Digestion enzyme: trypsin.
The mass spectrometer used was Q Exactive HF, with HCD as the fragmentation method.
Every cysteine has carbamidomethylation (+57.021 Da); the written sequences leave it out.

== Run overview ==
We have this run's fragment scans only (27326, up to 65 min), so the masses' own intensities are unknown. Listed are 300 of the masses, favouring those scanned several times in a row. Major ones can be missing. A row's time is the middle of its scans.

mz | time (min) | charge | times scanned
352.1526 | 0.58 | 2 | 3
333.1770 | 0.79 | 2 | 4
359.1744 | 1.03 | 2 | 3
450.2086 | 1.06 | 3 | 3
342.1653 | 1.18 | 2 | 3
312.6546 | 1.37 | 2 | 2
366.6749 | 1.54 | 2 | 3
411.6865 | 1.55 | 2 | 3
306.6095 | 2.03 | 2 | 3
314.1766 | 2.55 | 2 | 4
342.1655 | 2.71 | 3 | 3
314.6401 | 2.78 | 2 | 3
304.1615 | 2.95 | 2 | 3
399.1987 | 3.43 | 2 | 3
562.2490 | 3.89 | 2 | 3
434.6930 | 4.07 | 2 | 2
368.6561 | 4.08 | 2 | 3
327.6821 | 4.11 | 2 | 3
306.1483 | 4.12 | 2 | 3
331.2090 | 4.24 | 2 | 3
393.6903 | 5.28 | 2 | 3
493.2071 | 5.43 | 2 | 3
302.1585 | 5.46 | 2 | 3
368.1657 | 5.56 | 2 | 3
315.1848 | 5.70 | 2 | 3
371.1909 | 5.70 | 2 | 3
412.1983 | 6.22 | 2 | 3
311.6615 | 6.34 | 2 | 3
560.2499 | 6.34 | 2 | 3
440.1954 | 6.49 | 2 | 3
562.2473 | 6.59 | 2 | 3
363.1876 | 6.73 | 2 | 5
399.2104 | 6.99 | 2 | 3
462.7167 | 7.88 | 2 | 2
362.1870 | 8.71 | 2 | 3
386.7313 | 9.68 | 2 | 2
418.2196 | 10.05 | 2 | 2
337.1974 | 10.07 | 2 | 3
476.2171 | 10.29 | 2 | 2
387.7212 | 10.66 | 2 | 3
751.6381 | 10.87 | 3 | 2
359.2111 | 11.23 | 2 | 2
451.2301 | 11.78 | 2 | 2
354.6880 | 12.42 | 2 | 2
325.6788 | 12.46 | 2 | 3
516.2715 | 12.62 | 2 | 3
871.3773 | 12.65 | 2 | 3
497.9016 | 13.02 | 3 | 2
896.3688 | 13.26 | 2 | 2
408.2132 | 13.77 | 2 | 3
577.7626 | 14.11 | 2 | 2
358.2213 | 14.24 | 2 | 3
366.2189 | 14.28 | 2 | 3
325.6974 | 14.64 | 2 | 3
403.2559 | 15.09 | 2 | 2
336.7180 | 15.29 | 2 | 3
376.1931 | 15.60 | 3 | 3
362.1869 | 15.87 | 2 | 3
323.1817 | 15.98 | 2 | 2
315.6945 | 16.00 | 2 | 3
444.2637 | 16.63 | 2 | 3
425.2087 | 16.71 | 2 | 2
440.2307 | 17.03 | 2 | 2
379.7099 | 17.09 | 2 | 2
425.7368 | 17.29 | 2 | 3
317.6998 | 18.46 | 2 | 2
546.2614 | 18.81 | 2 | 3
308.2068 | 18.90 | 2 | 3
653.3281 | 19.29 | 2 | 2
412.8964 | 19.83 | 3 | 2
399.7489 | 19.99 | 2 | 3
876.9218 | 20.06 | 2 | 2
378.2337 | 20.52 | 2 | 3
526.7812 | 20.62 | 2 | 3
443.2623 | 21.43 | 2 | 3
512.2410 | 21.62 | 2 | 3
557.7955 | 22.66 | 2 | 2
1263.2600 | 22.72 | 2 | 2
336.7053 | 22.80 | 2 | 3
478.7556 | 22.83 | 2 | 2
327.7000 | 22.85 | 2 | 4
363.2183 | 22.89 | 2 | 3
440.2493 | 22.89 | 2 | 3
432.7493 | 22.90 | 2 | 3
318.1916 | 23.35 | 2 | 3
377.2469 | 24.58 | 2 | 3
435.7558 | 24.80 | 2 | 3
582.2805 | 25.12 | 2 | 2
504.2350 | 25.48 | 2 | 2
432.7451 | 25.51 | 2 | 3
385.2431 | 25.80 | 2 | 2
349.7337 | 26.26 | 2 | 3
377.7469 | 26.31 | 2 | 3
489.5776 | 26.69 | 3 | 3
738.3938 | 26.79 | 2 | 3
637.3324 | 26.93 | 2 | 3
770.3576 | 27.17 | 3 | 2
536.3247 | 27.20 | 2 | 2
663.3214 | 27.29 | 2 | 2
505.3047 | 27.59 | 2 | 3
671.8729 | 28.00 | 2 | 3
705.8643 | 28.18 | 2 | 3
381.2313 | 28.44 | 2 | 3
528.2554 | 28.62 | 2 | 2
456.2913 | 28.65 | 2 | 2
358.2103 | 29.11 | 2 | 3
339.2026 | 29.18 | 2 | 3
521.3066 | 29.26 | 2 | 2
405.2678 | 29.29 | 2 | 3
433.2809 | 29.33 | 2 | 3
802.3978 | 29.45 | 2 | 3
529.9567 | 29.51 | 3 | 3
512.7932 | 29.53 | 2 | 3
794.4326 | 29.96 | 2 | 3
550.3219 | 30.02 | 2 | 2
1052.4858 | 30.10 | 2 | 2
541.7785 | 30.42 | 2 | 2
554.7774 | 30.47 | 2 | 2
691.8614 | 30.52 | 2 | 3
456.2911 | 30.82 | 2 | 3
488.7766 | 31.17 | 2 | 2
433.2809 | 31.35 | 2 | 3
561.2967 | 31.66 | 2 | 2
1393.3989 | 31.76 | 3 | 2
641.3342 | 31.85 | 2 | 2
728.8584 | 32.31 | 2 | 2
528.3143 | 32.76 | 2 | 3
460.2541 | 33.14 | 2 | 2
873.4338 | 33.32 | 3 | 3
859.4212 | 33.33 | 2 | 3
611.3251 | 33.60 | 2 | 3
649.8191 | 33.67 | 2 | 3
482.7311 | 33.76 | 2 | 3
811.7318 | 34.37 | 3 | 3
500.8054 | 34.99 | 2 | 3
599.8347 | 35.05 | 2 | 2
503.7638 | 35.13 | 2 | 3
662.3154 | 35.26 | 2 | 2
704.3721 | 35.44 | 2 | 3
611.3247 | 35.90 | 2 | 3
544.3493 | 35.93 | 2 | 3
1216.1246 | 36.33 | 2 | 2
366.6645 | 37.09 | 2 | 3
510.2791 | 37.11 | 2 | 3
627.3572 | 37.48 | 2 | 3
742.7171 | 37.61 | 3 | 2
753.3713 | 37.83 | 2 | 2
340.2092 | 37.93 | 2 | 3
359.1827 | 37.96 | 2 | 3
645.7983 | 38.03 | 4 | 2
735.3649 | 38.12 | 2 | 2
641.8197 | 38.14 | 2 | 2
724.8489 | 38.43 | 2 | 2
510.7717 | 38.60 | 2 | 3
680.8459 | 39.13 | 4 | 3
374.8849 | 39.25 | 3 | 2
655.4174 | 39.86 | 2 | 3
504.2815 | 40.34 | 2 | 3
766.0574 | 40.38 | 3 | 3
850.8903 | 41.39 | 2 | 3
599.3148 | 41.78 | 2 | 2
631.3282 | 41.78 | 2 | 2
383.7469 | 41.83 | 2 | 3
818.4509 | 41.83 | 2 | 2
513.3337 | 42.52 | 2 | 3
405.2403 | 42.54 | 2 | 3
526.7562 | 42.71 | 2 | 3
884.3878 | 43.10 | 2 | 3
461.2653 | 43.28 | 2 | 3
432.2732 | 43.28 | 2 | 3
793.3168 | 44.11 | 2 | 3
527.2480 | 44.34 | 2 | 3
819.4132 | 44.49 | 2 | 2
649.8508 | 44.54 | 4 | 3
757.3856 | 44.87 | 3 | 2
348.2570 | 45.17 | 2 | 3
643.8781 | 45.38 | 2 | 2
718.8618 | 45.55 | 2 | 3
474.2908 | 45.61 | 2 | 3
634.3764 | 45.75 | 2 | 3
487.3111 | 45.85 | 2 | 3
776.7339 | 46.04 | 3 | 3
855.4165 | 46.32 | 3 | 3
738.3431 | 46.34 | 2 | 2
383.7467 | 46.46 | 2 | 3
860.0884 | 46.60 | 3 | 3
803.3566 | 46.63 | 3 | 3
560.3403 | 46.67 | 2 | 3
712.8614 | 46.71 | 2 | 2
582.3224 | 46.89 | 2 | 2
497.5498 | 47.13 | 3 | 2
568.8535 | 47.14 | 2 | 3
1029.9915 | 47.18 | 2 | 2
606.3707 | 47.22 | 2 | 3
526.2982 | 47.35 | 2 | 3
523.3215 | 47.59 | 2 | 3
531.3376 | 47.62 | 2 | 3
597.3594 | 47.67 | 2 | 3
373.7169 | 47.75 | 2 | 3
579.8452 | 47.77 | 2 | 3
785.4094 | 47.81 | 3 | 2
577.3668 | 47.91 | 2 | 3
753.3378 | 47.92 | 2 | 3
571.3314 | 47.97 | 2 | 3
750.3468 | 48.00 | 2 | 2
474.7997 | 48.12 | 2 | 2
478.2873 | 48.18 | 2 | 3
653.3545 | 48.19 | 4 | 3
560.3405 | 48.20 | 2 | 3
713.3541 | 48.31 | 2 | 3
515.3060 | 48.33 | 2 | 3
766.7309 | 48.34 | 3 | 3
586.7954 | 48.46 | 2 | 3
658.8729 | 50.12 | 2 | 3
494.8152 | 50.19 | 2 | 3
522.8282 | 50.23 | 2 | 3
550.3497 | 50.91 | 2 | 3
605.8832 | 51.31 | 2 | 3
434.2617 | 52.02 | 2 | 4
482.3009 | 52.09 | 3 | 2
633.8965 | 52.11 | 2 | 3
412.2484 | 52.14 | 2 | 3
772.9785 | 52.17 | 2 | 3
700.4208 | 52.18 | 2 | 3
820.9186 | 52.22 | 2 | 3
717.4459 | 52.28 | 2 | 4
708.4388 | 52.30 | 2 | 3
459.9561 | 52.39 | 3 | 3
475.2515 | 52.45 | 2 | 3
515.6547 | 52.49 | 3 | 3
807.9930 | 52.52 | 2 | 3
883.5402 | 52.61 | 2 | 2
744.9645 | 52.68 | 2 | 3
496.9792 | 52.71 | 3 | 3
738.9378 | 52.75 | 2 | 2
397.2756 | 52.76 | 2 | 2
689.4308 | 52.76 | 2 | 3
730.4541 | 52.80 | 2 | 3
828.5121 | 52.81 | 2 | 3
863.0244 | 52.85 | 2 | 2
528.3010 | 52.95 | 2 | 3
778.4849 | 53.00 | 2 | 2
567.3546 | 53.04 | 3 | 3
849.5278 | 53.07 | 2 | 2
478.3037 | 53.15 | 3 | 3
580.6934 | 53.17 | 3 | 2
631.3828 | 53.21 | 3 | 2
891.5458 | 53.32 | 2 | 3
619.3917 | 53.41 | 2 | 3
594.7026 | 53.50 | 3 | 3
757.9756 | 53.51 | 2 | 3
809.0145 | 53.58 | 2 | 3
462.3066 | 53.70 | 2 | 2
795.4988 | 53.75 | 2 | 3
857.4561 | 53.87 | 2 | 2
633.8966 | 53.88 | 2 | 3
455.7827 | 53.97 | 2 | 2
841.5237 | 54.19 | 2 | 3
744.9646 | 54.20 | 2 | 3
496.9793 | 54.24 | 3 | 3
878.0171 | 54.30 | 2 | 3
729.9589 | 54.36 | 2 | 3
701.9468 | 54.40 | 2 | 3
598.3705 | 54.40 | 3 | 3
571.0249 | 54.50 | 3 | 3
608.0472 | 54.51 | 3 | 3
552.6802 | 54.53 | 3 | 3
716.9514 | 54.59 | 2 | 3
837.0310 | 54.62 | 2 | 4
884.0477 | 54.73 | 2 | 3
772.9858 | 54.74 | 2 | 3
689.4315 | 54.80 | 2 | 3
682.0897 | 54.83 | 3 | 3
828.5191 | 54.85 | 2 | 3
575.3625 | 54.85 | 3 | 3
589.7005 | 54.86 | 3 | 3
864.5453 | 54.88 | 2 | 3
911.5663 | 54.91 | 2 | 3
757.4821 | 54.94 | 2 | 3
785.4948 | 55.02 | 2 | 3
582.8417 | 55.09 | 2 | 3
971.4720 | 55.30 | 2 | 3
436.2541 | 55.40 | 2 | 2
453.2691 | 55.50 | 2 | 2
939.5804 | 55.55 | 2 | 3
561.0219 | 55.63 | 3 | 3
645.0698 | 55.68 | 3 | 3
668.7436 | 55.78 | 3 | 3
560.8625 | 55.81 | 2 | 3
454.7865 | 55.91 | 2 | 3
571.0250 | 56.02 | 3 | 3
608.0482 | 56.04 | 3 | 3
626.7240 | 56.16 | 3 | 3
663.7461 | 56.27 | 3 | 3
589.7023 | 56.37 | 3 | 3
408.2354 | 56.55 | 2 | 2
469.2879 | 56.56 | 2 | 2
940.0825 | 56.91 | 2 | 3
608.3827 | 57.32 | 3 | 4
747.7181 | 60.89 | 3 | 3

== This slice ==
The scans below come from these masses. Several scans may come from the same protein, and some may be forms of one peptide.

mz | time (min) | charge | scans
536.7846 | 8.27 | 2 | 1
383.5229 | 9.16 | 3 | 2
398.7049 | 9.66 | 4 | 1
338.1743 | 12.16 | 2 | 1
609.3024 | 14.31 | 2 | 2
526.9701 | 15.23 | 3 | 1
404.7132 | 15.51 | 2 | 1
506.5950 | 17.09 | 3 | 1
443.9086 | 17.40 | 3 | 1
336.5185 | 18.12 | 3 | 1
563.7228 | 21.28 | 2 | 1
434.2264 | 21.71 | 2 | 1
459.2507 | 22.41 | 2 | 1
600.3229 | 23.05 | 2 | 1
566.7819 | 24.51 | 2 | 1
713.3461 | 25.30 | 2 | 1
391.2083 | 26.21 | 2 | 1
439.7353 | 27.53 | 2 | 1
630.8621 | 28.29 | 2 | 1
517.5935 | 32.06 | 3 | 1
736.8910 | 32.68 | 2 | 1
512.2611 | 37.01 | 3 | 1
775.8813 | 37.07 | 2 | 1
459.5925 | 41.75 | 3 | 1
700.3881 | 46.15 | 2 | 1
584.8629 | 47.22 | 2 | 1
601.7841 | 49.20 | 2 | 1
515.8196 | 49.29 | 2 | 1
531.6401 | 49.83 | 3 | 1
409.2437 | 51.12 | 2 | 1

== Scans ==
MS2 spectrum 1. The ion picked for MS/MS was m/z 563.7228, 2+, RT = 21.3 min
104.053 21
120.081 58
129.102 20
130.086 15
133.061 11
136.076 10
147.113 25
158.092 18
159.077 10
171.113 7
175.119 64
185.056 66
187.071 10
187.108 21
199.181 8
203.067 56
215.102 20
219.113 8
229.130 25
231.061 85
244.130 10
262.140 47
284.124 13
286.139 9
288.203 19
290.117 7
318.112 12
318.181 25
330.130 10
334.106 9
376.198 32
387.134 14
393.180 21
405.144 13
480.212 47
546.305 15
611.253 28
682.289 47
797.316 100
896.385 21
Putative peptide: DDVDAMSMDK (99%)
Assigned peaks: imm(M) (104.053); y1-H2O (129.102); y1-NH3 (130.086); y1 (147.113); internal DA-CO (159.077); internal DA (187.071); internal DV-CO (187.108); a2 (203.067); internal DV (215.102); b2 (231.061); y2-H2O (244.130); y2 (262.140); internal VDA (286.139); internal AMS (290.117); internal DAM (318.112); b3 (330.130); internal SMD (334.106); y3 (393.180); internal DAMS (405.144); y4 (480.212); y5 (611.253); y6 (682.289); y7 (797.316); y8 (896.385)

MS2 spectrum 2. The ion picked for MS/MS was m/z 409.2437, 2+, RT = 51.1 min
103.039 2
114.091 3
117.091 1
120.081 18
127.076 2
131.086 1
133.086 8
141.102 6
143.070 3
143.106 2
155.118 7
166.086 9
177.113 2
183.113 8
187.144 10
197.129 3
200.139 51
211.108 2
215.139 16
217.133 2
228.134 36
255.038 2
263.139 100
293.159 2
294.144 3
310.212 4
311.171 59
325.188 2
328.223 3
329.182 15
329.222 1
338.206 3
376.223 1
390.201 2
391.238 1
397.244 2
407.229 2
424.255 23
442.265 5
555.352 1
Putative peptide: NITIIPF (98%)
Assigned peaks: imm(F) (120.081); y1 (166.086); internal IT-CO (187.144); internal IT-H2O (197.129); a2 (200.139); b2-NH3 (211.108); internal IT (215.139); b2 (228.134); y2 (263.139); internal ITI-H2O (310.212); b3-H2O (311.171); internal ITI (328.223); b3 (329.182); y3 (376.223); b4-H2O (424.255); b4 (442.265); b5 (555.352)

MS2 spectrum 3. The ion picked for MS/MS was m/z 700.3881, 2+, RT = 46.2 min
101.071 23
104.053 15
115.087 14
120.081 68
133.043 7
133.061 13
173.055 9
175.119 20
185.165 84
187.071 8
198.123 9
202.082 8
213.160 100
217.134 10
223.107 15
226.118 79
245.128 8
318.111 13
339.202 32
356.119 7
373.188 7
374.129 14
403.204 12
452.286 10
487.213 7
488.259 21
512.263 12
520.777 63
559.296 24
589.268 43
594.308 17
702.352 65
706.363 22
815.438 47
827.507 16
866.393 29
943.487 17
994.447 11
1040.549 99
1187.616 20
Putative peptide: IVFPQILGENNR (99%)
Assigned peaks: imm(Q) (101.071); imm(F) (120.081); y1 (175.119); a2 (185.165); internal GE (187.071); internal PQ-CO (198.123); b2 (213.160); internal FP-CO (217.134); internal PQ (226.118); internal FP (245.128); internal PQI (339.202); internal FPQ (373.188); y3 (403.204); internal PQIL (452.286); y9-NH3++ (512.263); y9++ (520.777); y5 (589.268); y10++ (594.308); y6 (702.352); y7 (815.438); y8 (943.487); y9 (1040.549); y10 (1187.616)

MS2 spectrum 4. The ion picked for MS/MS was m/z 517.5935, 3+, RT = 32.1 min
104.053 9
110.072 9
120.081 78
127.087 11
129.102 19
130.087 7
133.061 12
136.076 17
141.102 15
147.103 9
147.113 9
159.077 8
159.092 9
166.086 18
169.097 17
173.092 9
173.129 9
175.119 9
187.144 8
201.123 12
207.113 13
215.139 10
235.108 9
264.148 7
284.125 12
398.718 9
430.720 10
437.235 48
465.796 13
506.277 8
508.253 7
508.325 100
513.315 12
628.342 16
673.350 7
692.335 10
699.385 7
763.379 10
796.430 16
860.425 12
Putative peptide: FSAGGVATPADAALM(ox)R (80%)
Assigned peaks: imm(M) (104.053); imm(F) (120.081); y1 (175.119); a2 (207.113); b2 (235.108); internal PAD (284.125); y8-CH4SO++ (398.718); y8++ (430.720); y4 (506.277); y10-NH3++ (508.253); y5-CH4SO (513.315); y6-CH4SO (628.342); y6 (692.335); y7-CH4SO (699.385); y7 (763.379); y8-CH4SO (796.430); y8 (860.425)

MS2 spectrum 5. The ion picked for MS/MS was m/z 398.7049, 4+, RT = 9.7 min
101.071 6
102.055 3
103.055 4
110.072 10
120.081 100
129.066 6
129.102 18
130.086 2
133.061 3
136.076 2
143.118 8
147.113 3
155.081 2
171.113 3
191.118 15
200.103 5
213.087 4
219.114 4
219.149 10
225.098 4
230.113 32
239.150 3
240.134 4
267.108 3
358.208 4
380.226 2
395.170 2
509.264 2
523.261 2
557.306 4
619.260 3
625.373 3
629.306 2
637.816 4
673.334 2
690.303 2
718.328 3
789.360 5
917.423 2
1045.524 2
Putative peptide: VFAGAEHSHVAQKPN (99%)
Assigned peaks: imm(Q) (101.071); imm(E) (102.055); imm(H) (110.072); imm(F) (120.081); internal AG (129.066); y1 (133.061); internal VA-CO (143.118); internal VA (171.113); internal FA-CO (191.118); internal AQ (200.103); y2-NH3 (213.087); internal FA (219.114); a2 (219.149); internal HS (225.098); y2 (230.113); internal EH (267.108); y3 (358.208); internal GAEH (395.170); y9++ (509.264); y5 (557.306); y12-NH3++ (629.306); y12++ (637.816); y13++ (673.334)

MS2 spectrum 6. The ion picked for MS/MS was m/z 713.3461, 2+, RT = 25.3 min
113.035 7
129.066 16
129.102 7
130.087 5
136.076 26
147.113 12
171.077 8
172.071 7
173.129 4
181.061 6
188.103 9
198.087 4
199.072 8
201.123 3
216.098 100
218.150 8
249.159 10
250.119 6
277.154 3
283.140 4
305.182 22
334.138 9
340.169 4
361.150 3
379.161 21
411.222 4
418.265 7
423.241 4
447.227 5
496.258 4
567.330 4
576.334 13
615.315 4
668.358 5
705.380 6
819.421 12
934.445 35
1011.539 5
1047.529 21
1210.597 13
Putative peptide: TNYIDNEGTISAK (99%)
Assigned peaks: y1-H2O (129.102); y1-NH3 (130.087); imm(Y) (136.076); y1 (147.113); a2 (188.103); b2-H2O (198.087); b2-NH3 (199.072); y2-NH3 (201.123); b2 (216.098); y2 (218.150); internal YI-CO (249.159); internal YI (277.154); y3 (305.182); b3-H2O (361.150); b3 (379.161); y4 (418.265); y6 (576.334); y7 (705.380); y8 (819.421); y9 (934.445); y10 (1047.529); y11 (1210.597)

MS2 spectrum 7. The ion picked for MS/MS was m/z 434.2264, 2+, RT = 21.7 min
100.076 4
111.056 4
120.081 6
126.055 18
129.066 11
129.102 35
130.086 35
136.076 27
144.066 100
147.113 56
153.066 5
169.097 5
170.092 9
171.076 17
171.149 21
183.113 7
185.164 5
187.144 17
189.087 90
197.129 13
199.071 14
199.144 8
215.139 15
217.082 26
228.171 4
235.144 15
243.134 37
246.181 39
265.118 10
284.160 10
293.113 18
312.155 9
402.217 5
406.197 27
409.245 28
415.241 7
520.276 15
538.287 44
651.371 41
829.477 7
Putative peptide: DTLEYVK (99%)
Assigned peaks: y1-H2O (129.102); y1-NH3 (130.086); imm(Y) (136.076); y1 (147.113); internal TL-CO (187.144); a2 (189.087); internal TL-H2O (197.129); b2-H2O (199.071); internal TL (215.139); b2 (217.082); y2-H2O (228.171); internal LE (243.134); y2 (246.181); internal EY-CO (265.118); internal EY (293.113); b3-H2O (312.155); internal LEY (406.197); y3 (409.245); y4-H2O (520.276); y4 (538.287); y5 (651.371)

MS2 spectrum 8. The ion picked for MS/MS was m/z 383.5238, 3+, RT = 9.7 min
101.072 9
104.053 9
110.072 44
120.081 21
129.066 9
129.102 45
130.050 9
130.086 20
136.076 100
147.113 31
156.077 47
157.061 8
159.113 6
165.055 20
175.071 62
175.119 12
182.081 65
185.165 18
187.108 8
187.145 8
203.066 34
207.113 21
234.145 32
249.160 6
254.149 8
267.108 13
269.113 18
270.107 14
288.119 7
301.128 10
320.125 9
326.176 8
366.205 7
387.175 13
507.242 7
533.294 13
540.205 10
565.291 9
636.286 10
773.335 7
Putative peptide: VLYHETGDSK (99%)
Assigned peaks: imm(H) (110.072); y1-H2O (129.102); y1-NH3 (130.086); imm(Y) (136.076); y1 (147.113); a2 (185.165); y2 (234.145); internal ETG-H2O (270.107); internal ETG (288.119); y7++ (387.175); y5 (507.242); y6 (636.286)

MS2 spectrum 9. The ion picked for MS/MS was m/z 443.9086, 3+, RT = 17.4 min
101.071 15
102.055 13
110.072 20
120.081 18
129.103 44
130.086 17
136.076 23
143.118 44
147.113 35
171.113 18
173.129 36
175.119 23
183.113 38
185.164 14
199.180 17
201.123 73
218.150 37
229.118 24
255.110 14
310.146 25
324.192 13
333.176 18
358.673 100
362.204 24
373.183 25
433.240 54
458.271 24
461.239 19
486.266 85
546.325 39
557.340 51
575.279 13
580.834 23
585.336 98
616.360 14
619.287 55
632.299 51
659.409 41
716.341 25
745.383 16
Putative peptide: RDTLVIGNGADAK (99%)
Assigned peaks: y1-H2O (129.103); y1-NH3 (130.086); y1 (147.113); y2-NH3 (201.123); y2 (218.150); b2-NH3 (255.110); y3 (333.176); b3 (373.183); a4 (458.271); y5 (461.239); b4 (486.266); a5 (557.340); y6 (575.279); b5 (585.336); y7 (632.299); y8 (745.383)

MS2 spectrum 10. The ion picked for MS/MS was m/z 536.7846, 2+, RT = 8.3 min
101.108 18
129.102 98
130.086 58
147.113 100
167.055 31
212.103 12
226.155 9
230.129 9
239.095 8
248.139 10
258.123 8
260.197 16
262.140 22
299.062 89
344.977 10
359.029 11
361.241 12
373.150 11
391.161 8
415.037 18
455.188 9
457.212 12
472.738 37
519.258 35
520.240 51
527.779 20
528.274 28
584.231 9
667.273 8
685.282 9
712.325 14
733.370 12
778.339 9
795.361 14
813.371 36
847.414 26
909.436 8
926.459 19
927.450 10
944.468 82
Putative peptide: KPNNEETIK (99%)
Assigned peaks: a1 (101.108); y1-H2O (129.102); y1-NH3 (130.086); y1 (147.113); internal PN (212.103); b2 (226.155); y2 (260.197); y3 (361.241); internal PNNE (455.188); y8++ (472.738); parent-H2O++ (527.779); parent-NH3++ (528.274); internal PNNEE (584.231); internal PNNEET (685.282); b6 (712.325); y6 (733.370); b7-H2O (795.361); b7 (813.371); y7 (847.414); b8-NH3 (909.436); b8 (926.459); y8-NH3 (927.450); y8 (944.468)

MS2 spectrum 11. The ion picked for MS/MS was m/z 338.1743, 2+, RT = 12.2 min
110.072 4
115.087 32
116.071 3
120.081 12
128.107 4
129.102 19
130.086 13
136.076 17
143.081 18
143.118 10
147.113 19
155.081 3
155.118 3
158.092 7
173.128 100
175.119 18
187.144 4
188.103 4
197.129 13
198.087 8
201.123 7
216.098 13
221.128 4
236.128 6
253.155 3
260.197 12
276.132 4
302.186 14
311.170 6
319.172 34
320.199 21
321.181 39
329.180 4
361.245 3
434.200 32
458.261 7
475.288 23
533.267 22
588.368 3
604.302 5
Putative peptide: AAVDSGR (99%)
Assigned peaks: a2 (115.087); b2 (143.081); y1-NH3 (158.092); y1 (175.119); y3 (319.172); y4 (434.200); y5 (533.267); y6 (604.302)

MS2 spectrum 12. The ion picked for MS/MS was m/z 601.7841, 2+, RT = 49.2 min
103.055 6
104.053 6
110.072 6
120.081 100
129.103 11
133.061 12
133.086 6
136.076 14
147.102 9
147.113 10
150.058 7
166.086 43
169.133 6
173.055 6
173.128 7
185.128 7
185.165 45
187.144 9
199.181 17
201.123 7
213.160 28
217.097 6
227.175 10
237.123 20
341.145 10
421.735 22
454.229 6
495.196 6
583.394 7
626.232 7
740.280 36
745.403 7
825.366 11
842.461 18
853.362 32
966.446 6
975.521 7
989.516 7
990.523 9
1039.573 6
Putative peptide: DGHANMGGILAF (99%)
Assigned peaks: imm(M) (104.053); imm(H) (110.072); imm(F) (120.081); y1 (166.086); b2 (173.055); internal LA (185.128); internal IL-CO (199.181); internal IL (227.175); y2 (237.123); b5 (495.196); b6 (626.232); b8 (740.280); a9 (825.366); b9 (853.362); b10 (966.446)

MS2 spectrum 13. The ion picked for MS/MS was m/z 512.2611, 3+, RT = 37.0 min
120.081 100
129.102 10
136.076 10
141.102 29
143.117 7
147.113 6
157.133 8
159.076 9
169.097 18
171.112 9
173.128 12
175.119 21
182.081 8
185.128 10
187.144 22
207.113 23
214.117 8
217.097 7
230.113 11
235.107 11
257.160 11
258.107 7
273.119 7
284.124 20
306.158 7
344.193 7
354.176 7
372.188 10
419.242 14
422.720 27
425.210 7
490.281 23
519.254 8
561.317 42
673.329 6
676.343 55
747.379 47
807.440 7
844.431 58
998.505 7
Putative peptide: FSAGGVATPADAALMR (99%)
Assigned peaks: imm(F) (120.081); internal PA-CO (141.102); internal VA-CO (143.117); internal AL-CO (157.133); internal SA (159.076); internal PA (169.097); internal VA (171.112); y1 (175.119); internal AL (185.128); a2 (207.113); internal GGV (214.117); b2-H2O (217.097); b2 (235.107); internal ADA (258.107); internal SAGG (273.119); internal PAD (284.124); y2 (306.158); y3 (419.242); y8++ (422.720); y4 (490.281); b6 (519.254); y5 (561.317); b8-H2O (673.329); y6 (676.343); y7 (747.379); y8 (844.431); y10-H2O (998.505)

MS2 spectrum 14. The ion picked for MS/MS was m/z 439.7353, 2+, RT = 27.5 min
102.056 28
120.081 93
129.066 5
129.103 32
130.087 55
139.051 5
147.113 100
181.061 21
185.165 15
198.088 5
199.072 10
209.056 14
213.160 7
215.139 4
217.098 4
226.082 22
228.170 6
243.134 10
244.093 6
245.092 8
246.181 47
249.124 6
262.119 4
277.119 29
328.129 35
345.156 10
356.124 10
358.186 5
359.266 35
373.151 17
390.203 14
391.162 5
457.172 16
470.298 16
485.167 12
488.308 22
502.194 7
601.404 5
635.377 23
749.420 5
Putative peptide: ENFELVK (99%)
Assigned peaks: a1 (102.056); imm(F) (120.081); y1-H2O (129.103); y1-NH3 (130.087); y1 (147.113); internal LV-CO (185.165); internal LV (213.160); internal EL-CO (215.139); b2-H2O (226.082); y2-H2O (228.170); internal EL (243.134); b2 (244.093); y2 (246.181); internal FE-CO (249.124); internal NF (262.119); internal FE (277.119); y3 (359.266); b3-H2O (373.151); internal FEL (390.203); b3 (391.162); y4-H2O (470.298); y4 (488.308); b4-H2O (502.194); y5 (635.377); y6 (749.420)

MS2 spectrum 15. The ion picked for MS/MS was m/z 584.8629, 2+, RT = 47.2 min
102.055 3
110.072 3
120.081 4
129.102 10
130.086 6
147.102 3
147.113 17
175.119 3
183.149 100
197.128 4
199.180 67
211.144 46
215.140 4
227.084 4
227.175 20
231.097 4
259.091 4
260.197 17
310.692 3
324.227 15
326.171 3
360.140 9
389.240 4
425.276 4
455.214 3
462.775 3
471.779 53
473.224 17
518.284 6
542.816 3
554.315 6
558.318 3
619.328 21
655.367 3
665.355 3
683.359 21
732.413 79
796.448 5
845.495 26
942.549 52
Putative peptide: ILPILTEEIK (99%)
Assigned peaks: imm(E) (102.055); y1-H2O (129.102); y1-NH3 (130.086); y1 (147.113); internal LP-CO (183.149); internal LT-H2O (197.128); a2 (199.180); internal LP (211.144); internal LT (215.140); b2 (227.175); internal TE (231.097); internal EE (259.091); y2 (260.197); b3 (324.227); internal TEE (360.140); y3 (389.240); internal PILT (425.276); y8-H2O++ (462.775); y8++ (471.779); internal LTEE (473.224); y4 (518.284); internal PILTE (554.315); y5 (619.328); internal PILTEE (683.359); y6 (732.413); y7 (845.495); y8 (942.549)

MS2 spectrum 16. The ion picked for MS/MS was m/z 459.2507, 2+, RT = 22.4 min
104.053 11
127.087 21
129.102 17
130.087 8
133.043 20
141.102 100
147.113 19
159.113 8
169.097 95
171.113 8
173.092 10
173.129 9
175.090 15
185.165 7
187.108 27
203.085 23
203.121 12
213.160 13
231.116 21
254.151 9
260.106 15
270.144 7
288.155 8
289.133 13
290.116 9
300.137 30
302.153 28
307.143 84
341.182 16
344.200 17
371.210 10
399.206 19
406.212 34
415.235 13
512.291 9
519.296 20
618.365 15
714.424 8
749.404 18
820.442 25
Putative peptide: PAMVIVCK (99%)
Assigned peaks: imm(M) (104.053); y1-H2O (129.102); y1-NH3 (130.087); imm(C(cam)) (133.043); a2 (141.102); y1 (147.113); b2 (169.097); internal AM-CO (175.090); internal VI-CO (185.165); internal AM (203.085); internal MV-CO (203.121); internal VI (213.160); internal MV (231.116); internal VC (260.106); y2-H2O (289.133); y2-NH3 (290.116); b3 (300.137); internal AMV (302.153); y2 (307.143); internal MVI (344.200); a4 (371.210); b4 (399.206); y3 (406.212); internal AMVI (415.235); b5 (512.291); y4 (519.296); y5 (618.365); y6 (749.404); y7 (820.442)

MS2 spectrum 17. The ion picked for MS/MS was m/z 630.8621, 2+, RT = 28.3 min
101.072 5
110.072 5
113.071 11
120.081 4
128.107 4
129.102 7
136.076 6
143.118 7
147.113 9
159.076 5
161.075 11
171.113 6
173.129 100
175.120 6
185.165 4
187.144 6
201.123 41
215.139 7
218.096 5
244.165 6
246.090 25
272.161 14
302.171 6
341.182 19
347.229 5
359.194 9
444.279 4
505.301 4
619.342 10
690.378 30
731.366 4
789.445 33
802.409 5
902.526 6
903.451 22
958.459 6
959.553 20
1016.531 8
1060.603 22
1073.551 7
Putative peptide: SITGIVANGTTVK (99%)
Assigned peaks: y1-H2O (129.102); internal GI-CO (143.118); y1 (147.113); internal TG (159.076); internal GI (171.113); a2 (173.129); internal IT-CO (187.144); b2 (201.123); internal IT (215.139); internal ITG (272.161); b3 (302.171); b4-H2O (341.182); y3 (347.229); b4 (359.194); y5 (505.301); y6 (619.342); y7 (690.378); y8 (789.445); y9 (902.526); y10 (959.553); y11 (1060.603)

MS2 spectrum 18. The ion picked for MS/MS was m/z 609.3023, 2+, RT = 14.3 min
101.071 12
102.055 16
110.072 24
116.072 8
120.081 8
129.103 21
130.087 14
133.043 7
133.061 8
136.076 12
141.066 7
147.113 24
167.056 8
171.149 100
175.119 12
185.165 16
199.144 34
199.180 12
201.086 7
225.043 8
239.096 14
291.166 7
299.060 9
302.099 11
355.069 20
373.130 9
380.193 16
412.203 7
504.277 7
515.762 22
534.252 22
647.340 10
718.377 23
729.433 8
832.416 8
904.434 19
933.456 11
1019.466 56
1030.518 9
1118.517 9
Putative peptide: VVDGEAINESGK (99%)
Assigned peaks: imm(E) (102.055); y1-H2O (129.103); y1-NH3 (130.087); y1 (147.113); a2 (171.149); b2 (199.144); internal EA (201.086); y3 (291.166); internal DGE (302.099); y5 (534.252); y6 (647.340); y7 (718.377); y9 (904.434); y10 (1019.466)

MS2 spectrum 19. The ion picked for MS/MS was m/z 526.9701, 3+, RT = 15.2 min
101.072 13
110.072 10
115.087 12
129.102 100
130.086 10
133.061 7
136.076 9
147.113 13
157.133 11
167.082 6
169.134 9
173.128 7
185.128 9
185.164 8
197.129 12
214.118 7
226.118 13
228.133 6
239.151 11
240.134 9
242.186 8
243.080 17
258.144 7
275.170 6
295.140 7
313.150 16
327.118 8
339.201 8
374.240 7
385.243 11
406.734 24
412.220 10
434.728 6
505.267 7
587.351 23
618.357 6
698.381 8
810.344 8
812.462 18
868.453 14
Putative peptide: LKPSQVNPQGGVVQK (90%)
Assigned peaks: imm(Q) (101.072); y1-H2O (129.102); y1-NH3 (130.086); y1 (147.113); internal GGV (214.118); b2 (242.186); y2-NH3 (258.144); y2 (275.170); internal PSQ-H2O (295.140); internal PSQ (313.150); y3 (374.240); y8++ (406.734); internal PSQV (412.220); y6 (587.351); y7-NH3 (698.381); y8 (812.462)

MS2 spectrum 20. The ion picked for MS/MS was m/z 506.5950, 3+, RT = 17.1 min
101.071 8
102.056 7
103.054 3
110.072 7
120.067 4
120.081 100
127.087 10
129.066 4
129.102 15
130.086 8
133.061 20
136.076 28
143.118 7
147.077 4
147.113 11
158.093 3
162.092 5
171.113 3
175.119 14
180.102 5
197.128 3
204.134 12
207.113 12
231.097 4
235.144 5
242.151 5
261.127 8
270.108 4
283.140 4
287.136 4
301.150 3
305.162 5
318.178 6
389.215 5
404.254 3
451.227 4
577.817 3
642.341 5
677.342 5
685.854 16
Putative peptide: FSEVRPDAQVANGK (99%)
Assigned peaks: imm(Q) (101.071); imm(E) (102.056); imm(F) (120.081); y1-H2O (129.102); y1-NH3 (130.086); internal VA-CO (143.118); y1 (147.113); internal VA (171.113); y2 (204.134); a2 (207.113); y3-NH3 (301.150); y3 (318.178); y4 (389.215); y11++ (577.817); y12++ (642.341); y13++ (685.854)

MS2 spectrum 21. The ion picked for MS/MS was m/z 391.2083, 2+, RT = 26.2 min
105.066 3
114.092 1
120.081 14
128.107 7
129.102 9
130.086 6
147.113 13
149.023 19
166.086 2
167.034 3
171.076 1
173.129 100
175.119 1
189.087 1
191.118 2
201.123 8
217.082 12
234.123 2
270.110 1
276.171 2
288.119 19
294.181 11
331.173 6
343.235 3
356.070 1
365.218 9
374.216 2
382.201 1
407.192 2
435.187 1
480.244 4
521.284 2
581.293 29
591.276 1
Putative peptide: SITDAFK (99%)
Assigned peaks: imm(F) (120.081); y1-H2O (129.102); y1-NH3 (130.086); y1 (147.113); a2 (173.129); internal TD-CO (189.087); b2 (201.123); internal TD (217.082); internal TDA-H2O (270.110); y2-H2O (276.171); internal TDA (288.119); y2 (294.181); y3 (365.218); parent-H2O++ (382.201); internal TDAF (435.187); y4 (480.244); y5 (581.293)

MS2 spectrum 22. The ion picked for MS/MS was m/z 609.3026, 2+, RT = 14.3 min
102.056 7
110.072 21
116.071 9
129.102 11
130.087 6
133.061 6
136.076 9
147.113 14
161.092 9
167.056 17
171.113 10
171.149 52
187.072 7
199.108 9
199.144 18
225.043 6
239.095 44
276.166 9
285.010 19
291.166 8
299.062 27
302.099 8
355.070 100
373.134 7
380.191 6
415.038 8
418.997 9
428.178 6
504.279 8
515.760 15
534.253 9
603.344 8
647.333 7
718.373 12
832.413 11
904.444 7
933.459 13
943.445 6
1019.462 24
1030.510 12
The same precursor as scan 18 and at about the same time. Recurring here: that scan's b2, y1, y3, y5, y6, y7, y9 and y10.
Putative peptide: VVDGEAINESGK (99%)
Assigned peaks: imm(E) (102.056); y1-H2O (129.102); y1-NH3 (130.087); y1 (147.113); a2 (171.149); b2 (199.144); y3 (291.166); internal DGE (302.099); internal DGEA (373.134); y5 (534.253); y6 (647.333); y7 (718.373); y9 (904.444); y10 (1019.462)

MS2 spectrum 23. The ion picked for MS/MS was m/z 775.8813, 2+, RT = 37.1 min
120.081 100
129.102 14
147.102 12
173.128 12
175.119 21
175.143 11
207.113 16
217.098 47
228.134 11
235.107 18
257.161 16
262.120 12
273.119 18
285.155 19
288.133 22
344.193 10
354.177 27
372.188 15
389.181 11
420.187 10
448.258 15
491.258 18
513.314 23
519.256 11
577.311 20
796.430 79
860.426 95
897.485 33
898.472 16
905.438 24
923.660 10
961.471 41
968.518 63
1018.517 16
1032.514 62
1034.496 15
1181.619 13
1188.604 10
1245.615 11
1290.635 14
Against scan 13, this peptide measures about 15.99 Da heavier. Recurring here: scan 13's b2, b6 and y1. Shifted by that mass: that scan's y5 to 577.311, y8 to 860.426.
Putative peptide: FSAGGVATPADAALM(ox)R (99%)
Assigned peaks: imm(F) (120.081); y1 (175.119); a2 (207.113); b2-H2O (217.098); internal GVA (228.134); b2 (235.107); internal SAGG (273.119); internal AGGV (285.155); b3-H2O (288.133); b5 (420.187); a6 (491.258); y5-CH4SO (513.314); b6 (519.256); y5 (577.311); y8-CH4SO (796.430); y8 (860.426); y9 (961.471); y10-CH4SO (968.518); y10 (1032.514); y13-CH4SO (1181.619); y12 (1188.604); y13 (1245.615)

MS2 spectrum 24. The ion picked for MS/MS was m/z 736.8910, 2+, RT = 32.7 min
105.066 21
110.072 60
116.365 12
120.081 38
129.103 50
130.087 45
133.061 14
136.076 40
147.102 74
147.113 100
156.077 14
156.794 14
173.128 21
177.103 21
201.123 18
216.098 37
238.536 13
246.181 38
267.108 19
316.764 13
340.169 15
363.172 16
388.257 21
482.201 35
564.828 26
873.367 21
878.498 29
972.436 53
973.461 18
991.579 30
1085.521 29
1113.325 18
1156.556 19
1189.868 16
Putative peptide: SQEHLDYVIAAVK (99%)
Assigned peaks: imm(H) (110.072); y1-H2O (129.103); y1-NH3 (130.087); imm(Y) (136.076); y1 (147.113); b2 (216.098); y2 (246.181); internal EH (267.108); y4 (388.257); b4 (482.201); y10++ (564.828); b7 (873.367); y8 (878.498); b8 (972.436); y9 (991.579); b9 (1085.521); b10 (1156.556)

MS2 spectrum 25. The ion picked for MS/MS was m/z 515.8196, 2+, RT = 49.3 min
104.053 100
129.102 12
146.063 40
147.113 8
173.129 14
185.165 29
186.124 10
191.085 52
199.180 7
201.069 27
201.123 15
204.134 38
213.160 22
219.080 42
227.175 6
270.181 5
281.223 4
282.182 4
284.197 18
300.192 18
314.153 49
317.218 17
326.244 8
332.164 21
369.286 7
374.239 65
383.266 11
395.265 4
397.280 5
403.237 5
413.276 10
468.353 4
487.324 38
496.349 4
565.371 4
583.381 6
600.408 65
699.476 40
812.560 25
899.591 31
Putative peptide: MSLVLIGLGK (99%)
Assigned peaks: imm(M) (104.053); y1-H2O (129.102); y1 (147.113); internal SL-CO (173.129); internal LV-CO (185.165); y2-H2O (186.124); a2 (191.085); internal LI-CO (199.180); b2-H2O (201.069); internal SL (201.123); y2 (204.134); internal LV (213.160); b2 (219.080); internal LI (227.175); internal LIG (284.197); y3-NH3 (300.192); b3-H2O (314.153); y3 (317.218); internal LVL (326.244); b3 (332.164); y4 (374.239); internal VLIG (383.266); internal LIGL (397.280); internal SLVL (413.276); y5 (487.324); y6-NH3 (583.381); y6 (600.408); y7 (699.476); y8 (812.560); y9 (899.591)

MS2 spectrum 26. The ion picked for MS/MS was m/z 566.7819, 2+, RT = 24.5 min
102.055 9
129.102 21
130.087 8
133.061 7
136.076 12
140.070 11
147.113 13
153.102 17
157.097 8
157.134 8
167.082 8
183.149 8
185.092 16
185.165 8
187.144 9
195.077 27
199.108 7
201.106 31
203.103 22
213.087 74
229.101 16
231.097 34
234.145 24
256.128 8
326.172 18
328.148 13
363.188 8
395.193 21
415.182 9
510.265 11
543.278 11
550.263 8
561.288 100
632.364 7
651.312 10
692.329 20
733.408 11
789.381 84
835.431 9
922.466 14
Putative peptide: ETIPMPTESK (99%)
Assigned peaks: a1 (102.055); y1-H2O (129.102); y1-NH3 (130.087); y1 (147.113); internal PT (199.108); internal PM-CO (201.106); a2 (203.103); b2-H2O (213.087); internal PM (229.101); b2 (231.097); y2 (234.145); b3-H2O (326.172); internal PTE (328.148); y3 (363.188); y7++ (395.193); internal PTES (415.182); y5-H2O (543.278); y5 (561.288); b6-H2O (651.312); y6 (692.329); y7 (789.381)

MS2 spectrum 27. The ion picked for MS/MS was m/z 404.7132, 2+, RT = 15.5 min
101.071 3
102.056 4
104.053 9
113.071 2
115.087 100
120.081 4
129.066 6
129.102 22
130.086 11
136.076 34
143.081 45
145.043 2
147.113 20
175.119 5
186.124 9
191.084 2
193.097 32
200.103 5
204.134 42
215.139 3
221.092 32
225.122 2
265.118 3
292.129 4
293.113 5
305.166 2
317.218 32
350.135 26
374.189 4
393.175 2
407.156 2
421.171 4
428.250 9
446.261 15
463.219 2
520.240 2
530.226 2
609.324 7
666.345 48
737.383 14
Putative peptide: AAGYELGK (99%)
Assigned peaks: internal AG-CO (101.071); imm(E) (102.056); a2 (115.087); internal AG (129.066); y1-H2O (129.102); y1-NH3 (130.086); imm(Y) (136.076); b2 (143.081); y1 (147.113); y2-H2O (186.124); internal GY-CO (193.097); b3 (200.103); y2 (204.134); internal GY (221.092); internal YE-CO (265.118); internal AGY (292.129); internal YE (293.113); y5++ (305.166); y3 (317.218); internal GYE (350.135); internal AGYE (421.171); y4-H2O (428.250); y4 (446.261); internal GYEL (463.219); y5 (609.324); y6 (666.345); y7 (737.383)

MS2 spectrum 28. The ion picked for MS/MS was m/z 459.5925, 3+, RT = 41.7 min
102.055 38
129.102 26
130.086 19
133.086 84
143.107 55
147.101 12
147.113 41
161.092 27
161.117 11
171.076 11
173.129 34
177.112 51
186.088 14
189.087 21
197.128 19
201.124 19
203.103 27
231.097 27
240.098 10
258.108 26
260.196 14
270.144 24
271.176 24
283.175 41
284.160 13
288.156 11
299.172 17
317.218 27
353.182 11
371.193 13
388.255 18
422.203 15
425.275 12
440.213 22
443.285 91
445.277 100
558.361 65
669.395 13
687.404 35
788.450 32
Putative peptide: TSSLSITEIGAGLK (99%)
Assigned peaks: imm(E) (102.055); y1-H2O (129.102); y1-NH3 (130.086); y1 (147.113); a2 (161.092); b2-H2O (171.076); internal SL-CO (173.129); internal GAG (186.088); b2 (189.087); internal SL (201.124); internal TE-CO (203.103); internal TE (231.097); b3-H2O (258.108); y2 (260.196); internal SSL-H2O (270.144); internal SSL (288.156); internal IGAG (299.172); y3 (317.218); b4-H2O (371.193); y4 (388.255); y5 (445.277); y6 (558.361); y7-H2O (669.395); y7 (687.404); y8 (788.450)

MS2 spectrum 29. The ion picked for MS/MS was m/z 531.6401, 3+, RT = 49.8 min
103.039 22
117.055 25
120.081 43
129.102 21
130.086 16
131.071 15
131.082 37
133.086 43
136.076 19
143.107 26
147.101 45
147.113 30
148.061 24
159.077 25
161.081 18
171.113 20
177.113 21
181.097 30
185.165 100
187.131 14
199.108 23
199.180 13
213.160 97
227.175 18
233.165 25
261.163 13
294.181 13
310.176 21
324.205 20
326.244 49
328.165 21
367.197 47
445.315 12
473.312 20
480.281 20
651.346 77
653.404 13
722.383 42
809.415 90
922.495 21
Putative peptide: VLIFPTLSAGNIGYK (99%)
Assigned peaks: imm(F) (120.081); y1-H2O (129.102); y1-NH3 (130.086); internal SA-CO (131.082); imm(Y) (136.076); y1 (147.113); internal SA (159.077); internal IG (171.113); internal PT-H2O (181.097); a2 (185.165); internal PT (199.108); internal LI-CO (199.180); b2 (213.160); internal LI (227.175); y2 (310.176); b3 (326.244); y3 (367.197); a4 (445.315); b4 (473.312); y4 (480.281); y6 (651.346); b6-H2O (653.404); y7 (722.383); y8 (809.415); y9 (922.495)

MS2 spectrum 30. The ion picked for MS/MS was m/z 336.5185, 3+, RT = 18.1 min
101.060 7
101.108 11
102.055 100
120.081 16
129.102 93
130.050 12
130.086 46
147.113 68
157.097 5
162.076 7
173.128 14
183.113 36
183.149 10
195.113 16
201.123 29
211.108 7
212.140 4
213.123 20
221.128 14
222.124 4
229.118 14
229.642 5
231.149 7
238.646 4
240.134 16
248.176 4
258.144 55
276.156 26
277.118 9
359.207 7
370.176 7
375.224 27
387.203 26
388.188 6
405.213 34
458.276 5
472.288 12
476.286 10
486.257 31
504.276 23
Putative peptide: KFEVEVEK (99%)
Assigned peaks: a1 (101.108); imm(E) (102.055); imm(F) (120.081); y1-H2O (129.102); y1-NH3 (130.086); y1 (147.113); internal EV-CO (201.123); internal EV-H2O (211.108); internal EV (229.118); a2 (248.176); y2-H2O (258.144); y2 (276.156); internal FE (277.118); y3 (375.224); b3-H2O (387.203); b3-NH3 (388.188); b3 (405.213); y4-H2O (486.257); parent++ (504.276)

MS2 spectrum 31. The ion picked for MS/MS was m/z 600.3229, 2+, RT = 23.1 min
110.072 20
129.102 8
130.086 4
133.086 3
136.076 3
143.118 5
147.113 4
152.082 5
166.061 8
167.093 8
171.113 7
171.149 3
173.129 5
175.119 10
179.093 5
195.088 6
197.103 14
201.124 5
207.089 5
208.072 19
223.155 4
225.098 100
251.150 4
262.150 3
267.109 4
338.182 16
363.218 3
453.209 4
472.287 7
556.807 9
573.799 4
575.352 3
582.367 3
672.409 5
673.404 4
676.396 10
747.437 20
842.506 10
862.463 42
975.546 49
Putative peptide: SHLDATTVLSR (99%)
Assigned peaks: imm(H) (110.072); internal TV-CO (173.129); y1 (175.119); a2 (197.103); internal TV (201.124); b2-H2O (207.089); internal HL-CO (223.155); b2 (225.098); internal HL (251.150); y2 (262.150); b3 (338.182); b4 (453.209); y10++ (556.807); y5 (575.352); y6 (676.396); y7 (747.437); y8 (862.463); y9 (975.546)

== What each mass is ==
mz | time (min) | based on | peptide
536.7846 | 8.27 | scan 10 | KPNNEETIK
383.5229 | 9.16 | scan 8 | VLYHETGDSK
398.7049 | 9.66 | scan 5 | VFAGAEHSHVAQKPN
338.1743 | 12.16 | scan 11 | AAVDSGR
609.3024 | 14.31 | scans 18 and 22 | VVDGEAINESGK
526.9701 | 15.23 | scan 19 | LKPSQVNPQGGVVQK
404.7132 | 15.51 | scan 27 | AAGYELGK
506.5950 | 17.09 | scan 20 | FSEVRPDAQVANGK
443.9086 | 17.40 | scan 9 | RDTLVIGNGADAK
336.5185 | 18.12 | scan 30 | KFEVEVEK
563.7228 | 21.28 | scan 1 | DDVDAMSMDK
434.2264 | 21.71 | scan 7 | DTLEYVK
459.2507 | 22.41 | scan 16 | PAMVIVCK
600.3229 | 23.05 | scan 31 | SHLDATTVLSR
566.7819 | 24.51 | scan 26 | ETIPMPTESK
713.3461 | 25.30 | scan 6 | TNYIDNEGTISAK
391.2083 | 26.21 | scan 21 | SITDAFK
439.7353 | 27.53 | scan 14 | ENFELVK
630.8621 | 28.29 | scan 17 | SITGIVANGTTVK
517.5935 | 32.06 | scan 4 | FSAGGVATPADAALM(ox)R (uncertain)
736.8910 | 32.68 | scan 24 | SQEHLDYVIAAVK
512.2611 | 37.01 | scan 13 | FSAGGVATPADAALMR
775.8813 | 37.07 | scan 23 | FSAGGVATPADAALM(ox)R
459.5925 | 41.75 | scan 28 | TSSLSITEIGAGLK
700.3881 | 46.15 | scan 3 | IVFPQILGENNR
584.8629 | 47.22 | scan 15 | ILPILTEEIK
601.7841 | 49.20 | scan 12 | DGHANMGGILAF
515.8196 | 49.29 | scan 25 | MSLVLIGLGK
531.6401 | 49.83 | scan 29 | VLIFPTLSAGNIGYK
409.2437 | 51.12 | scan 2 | NITIIPF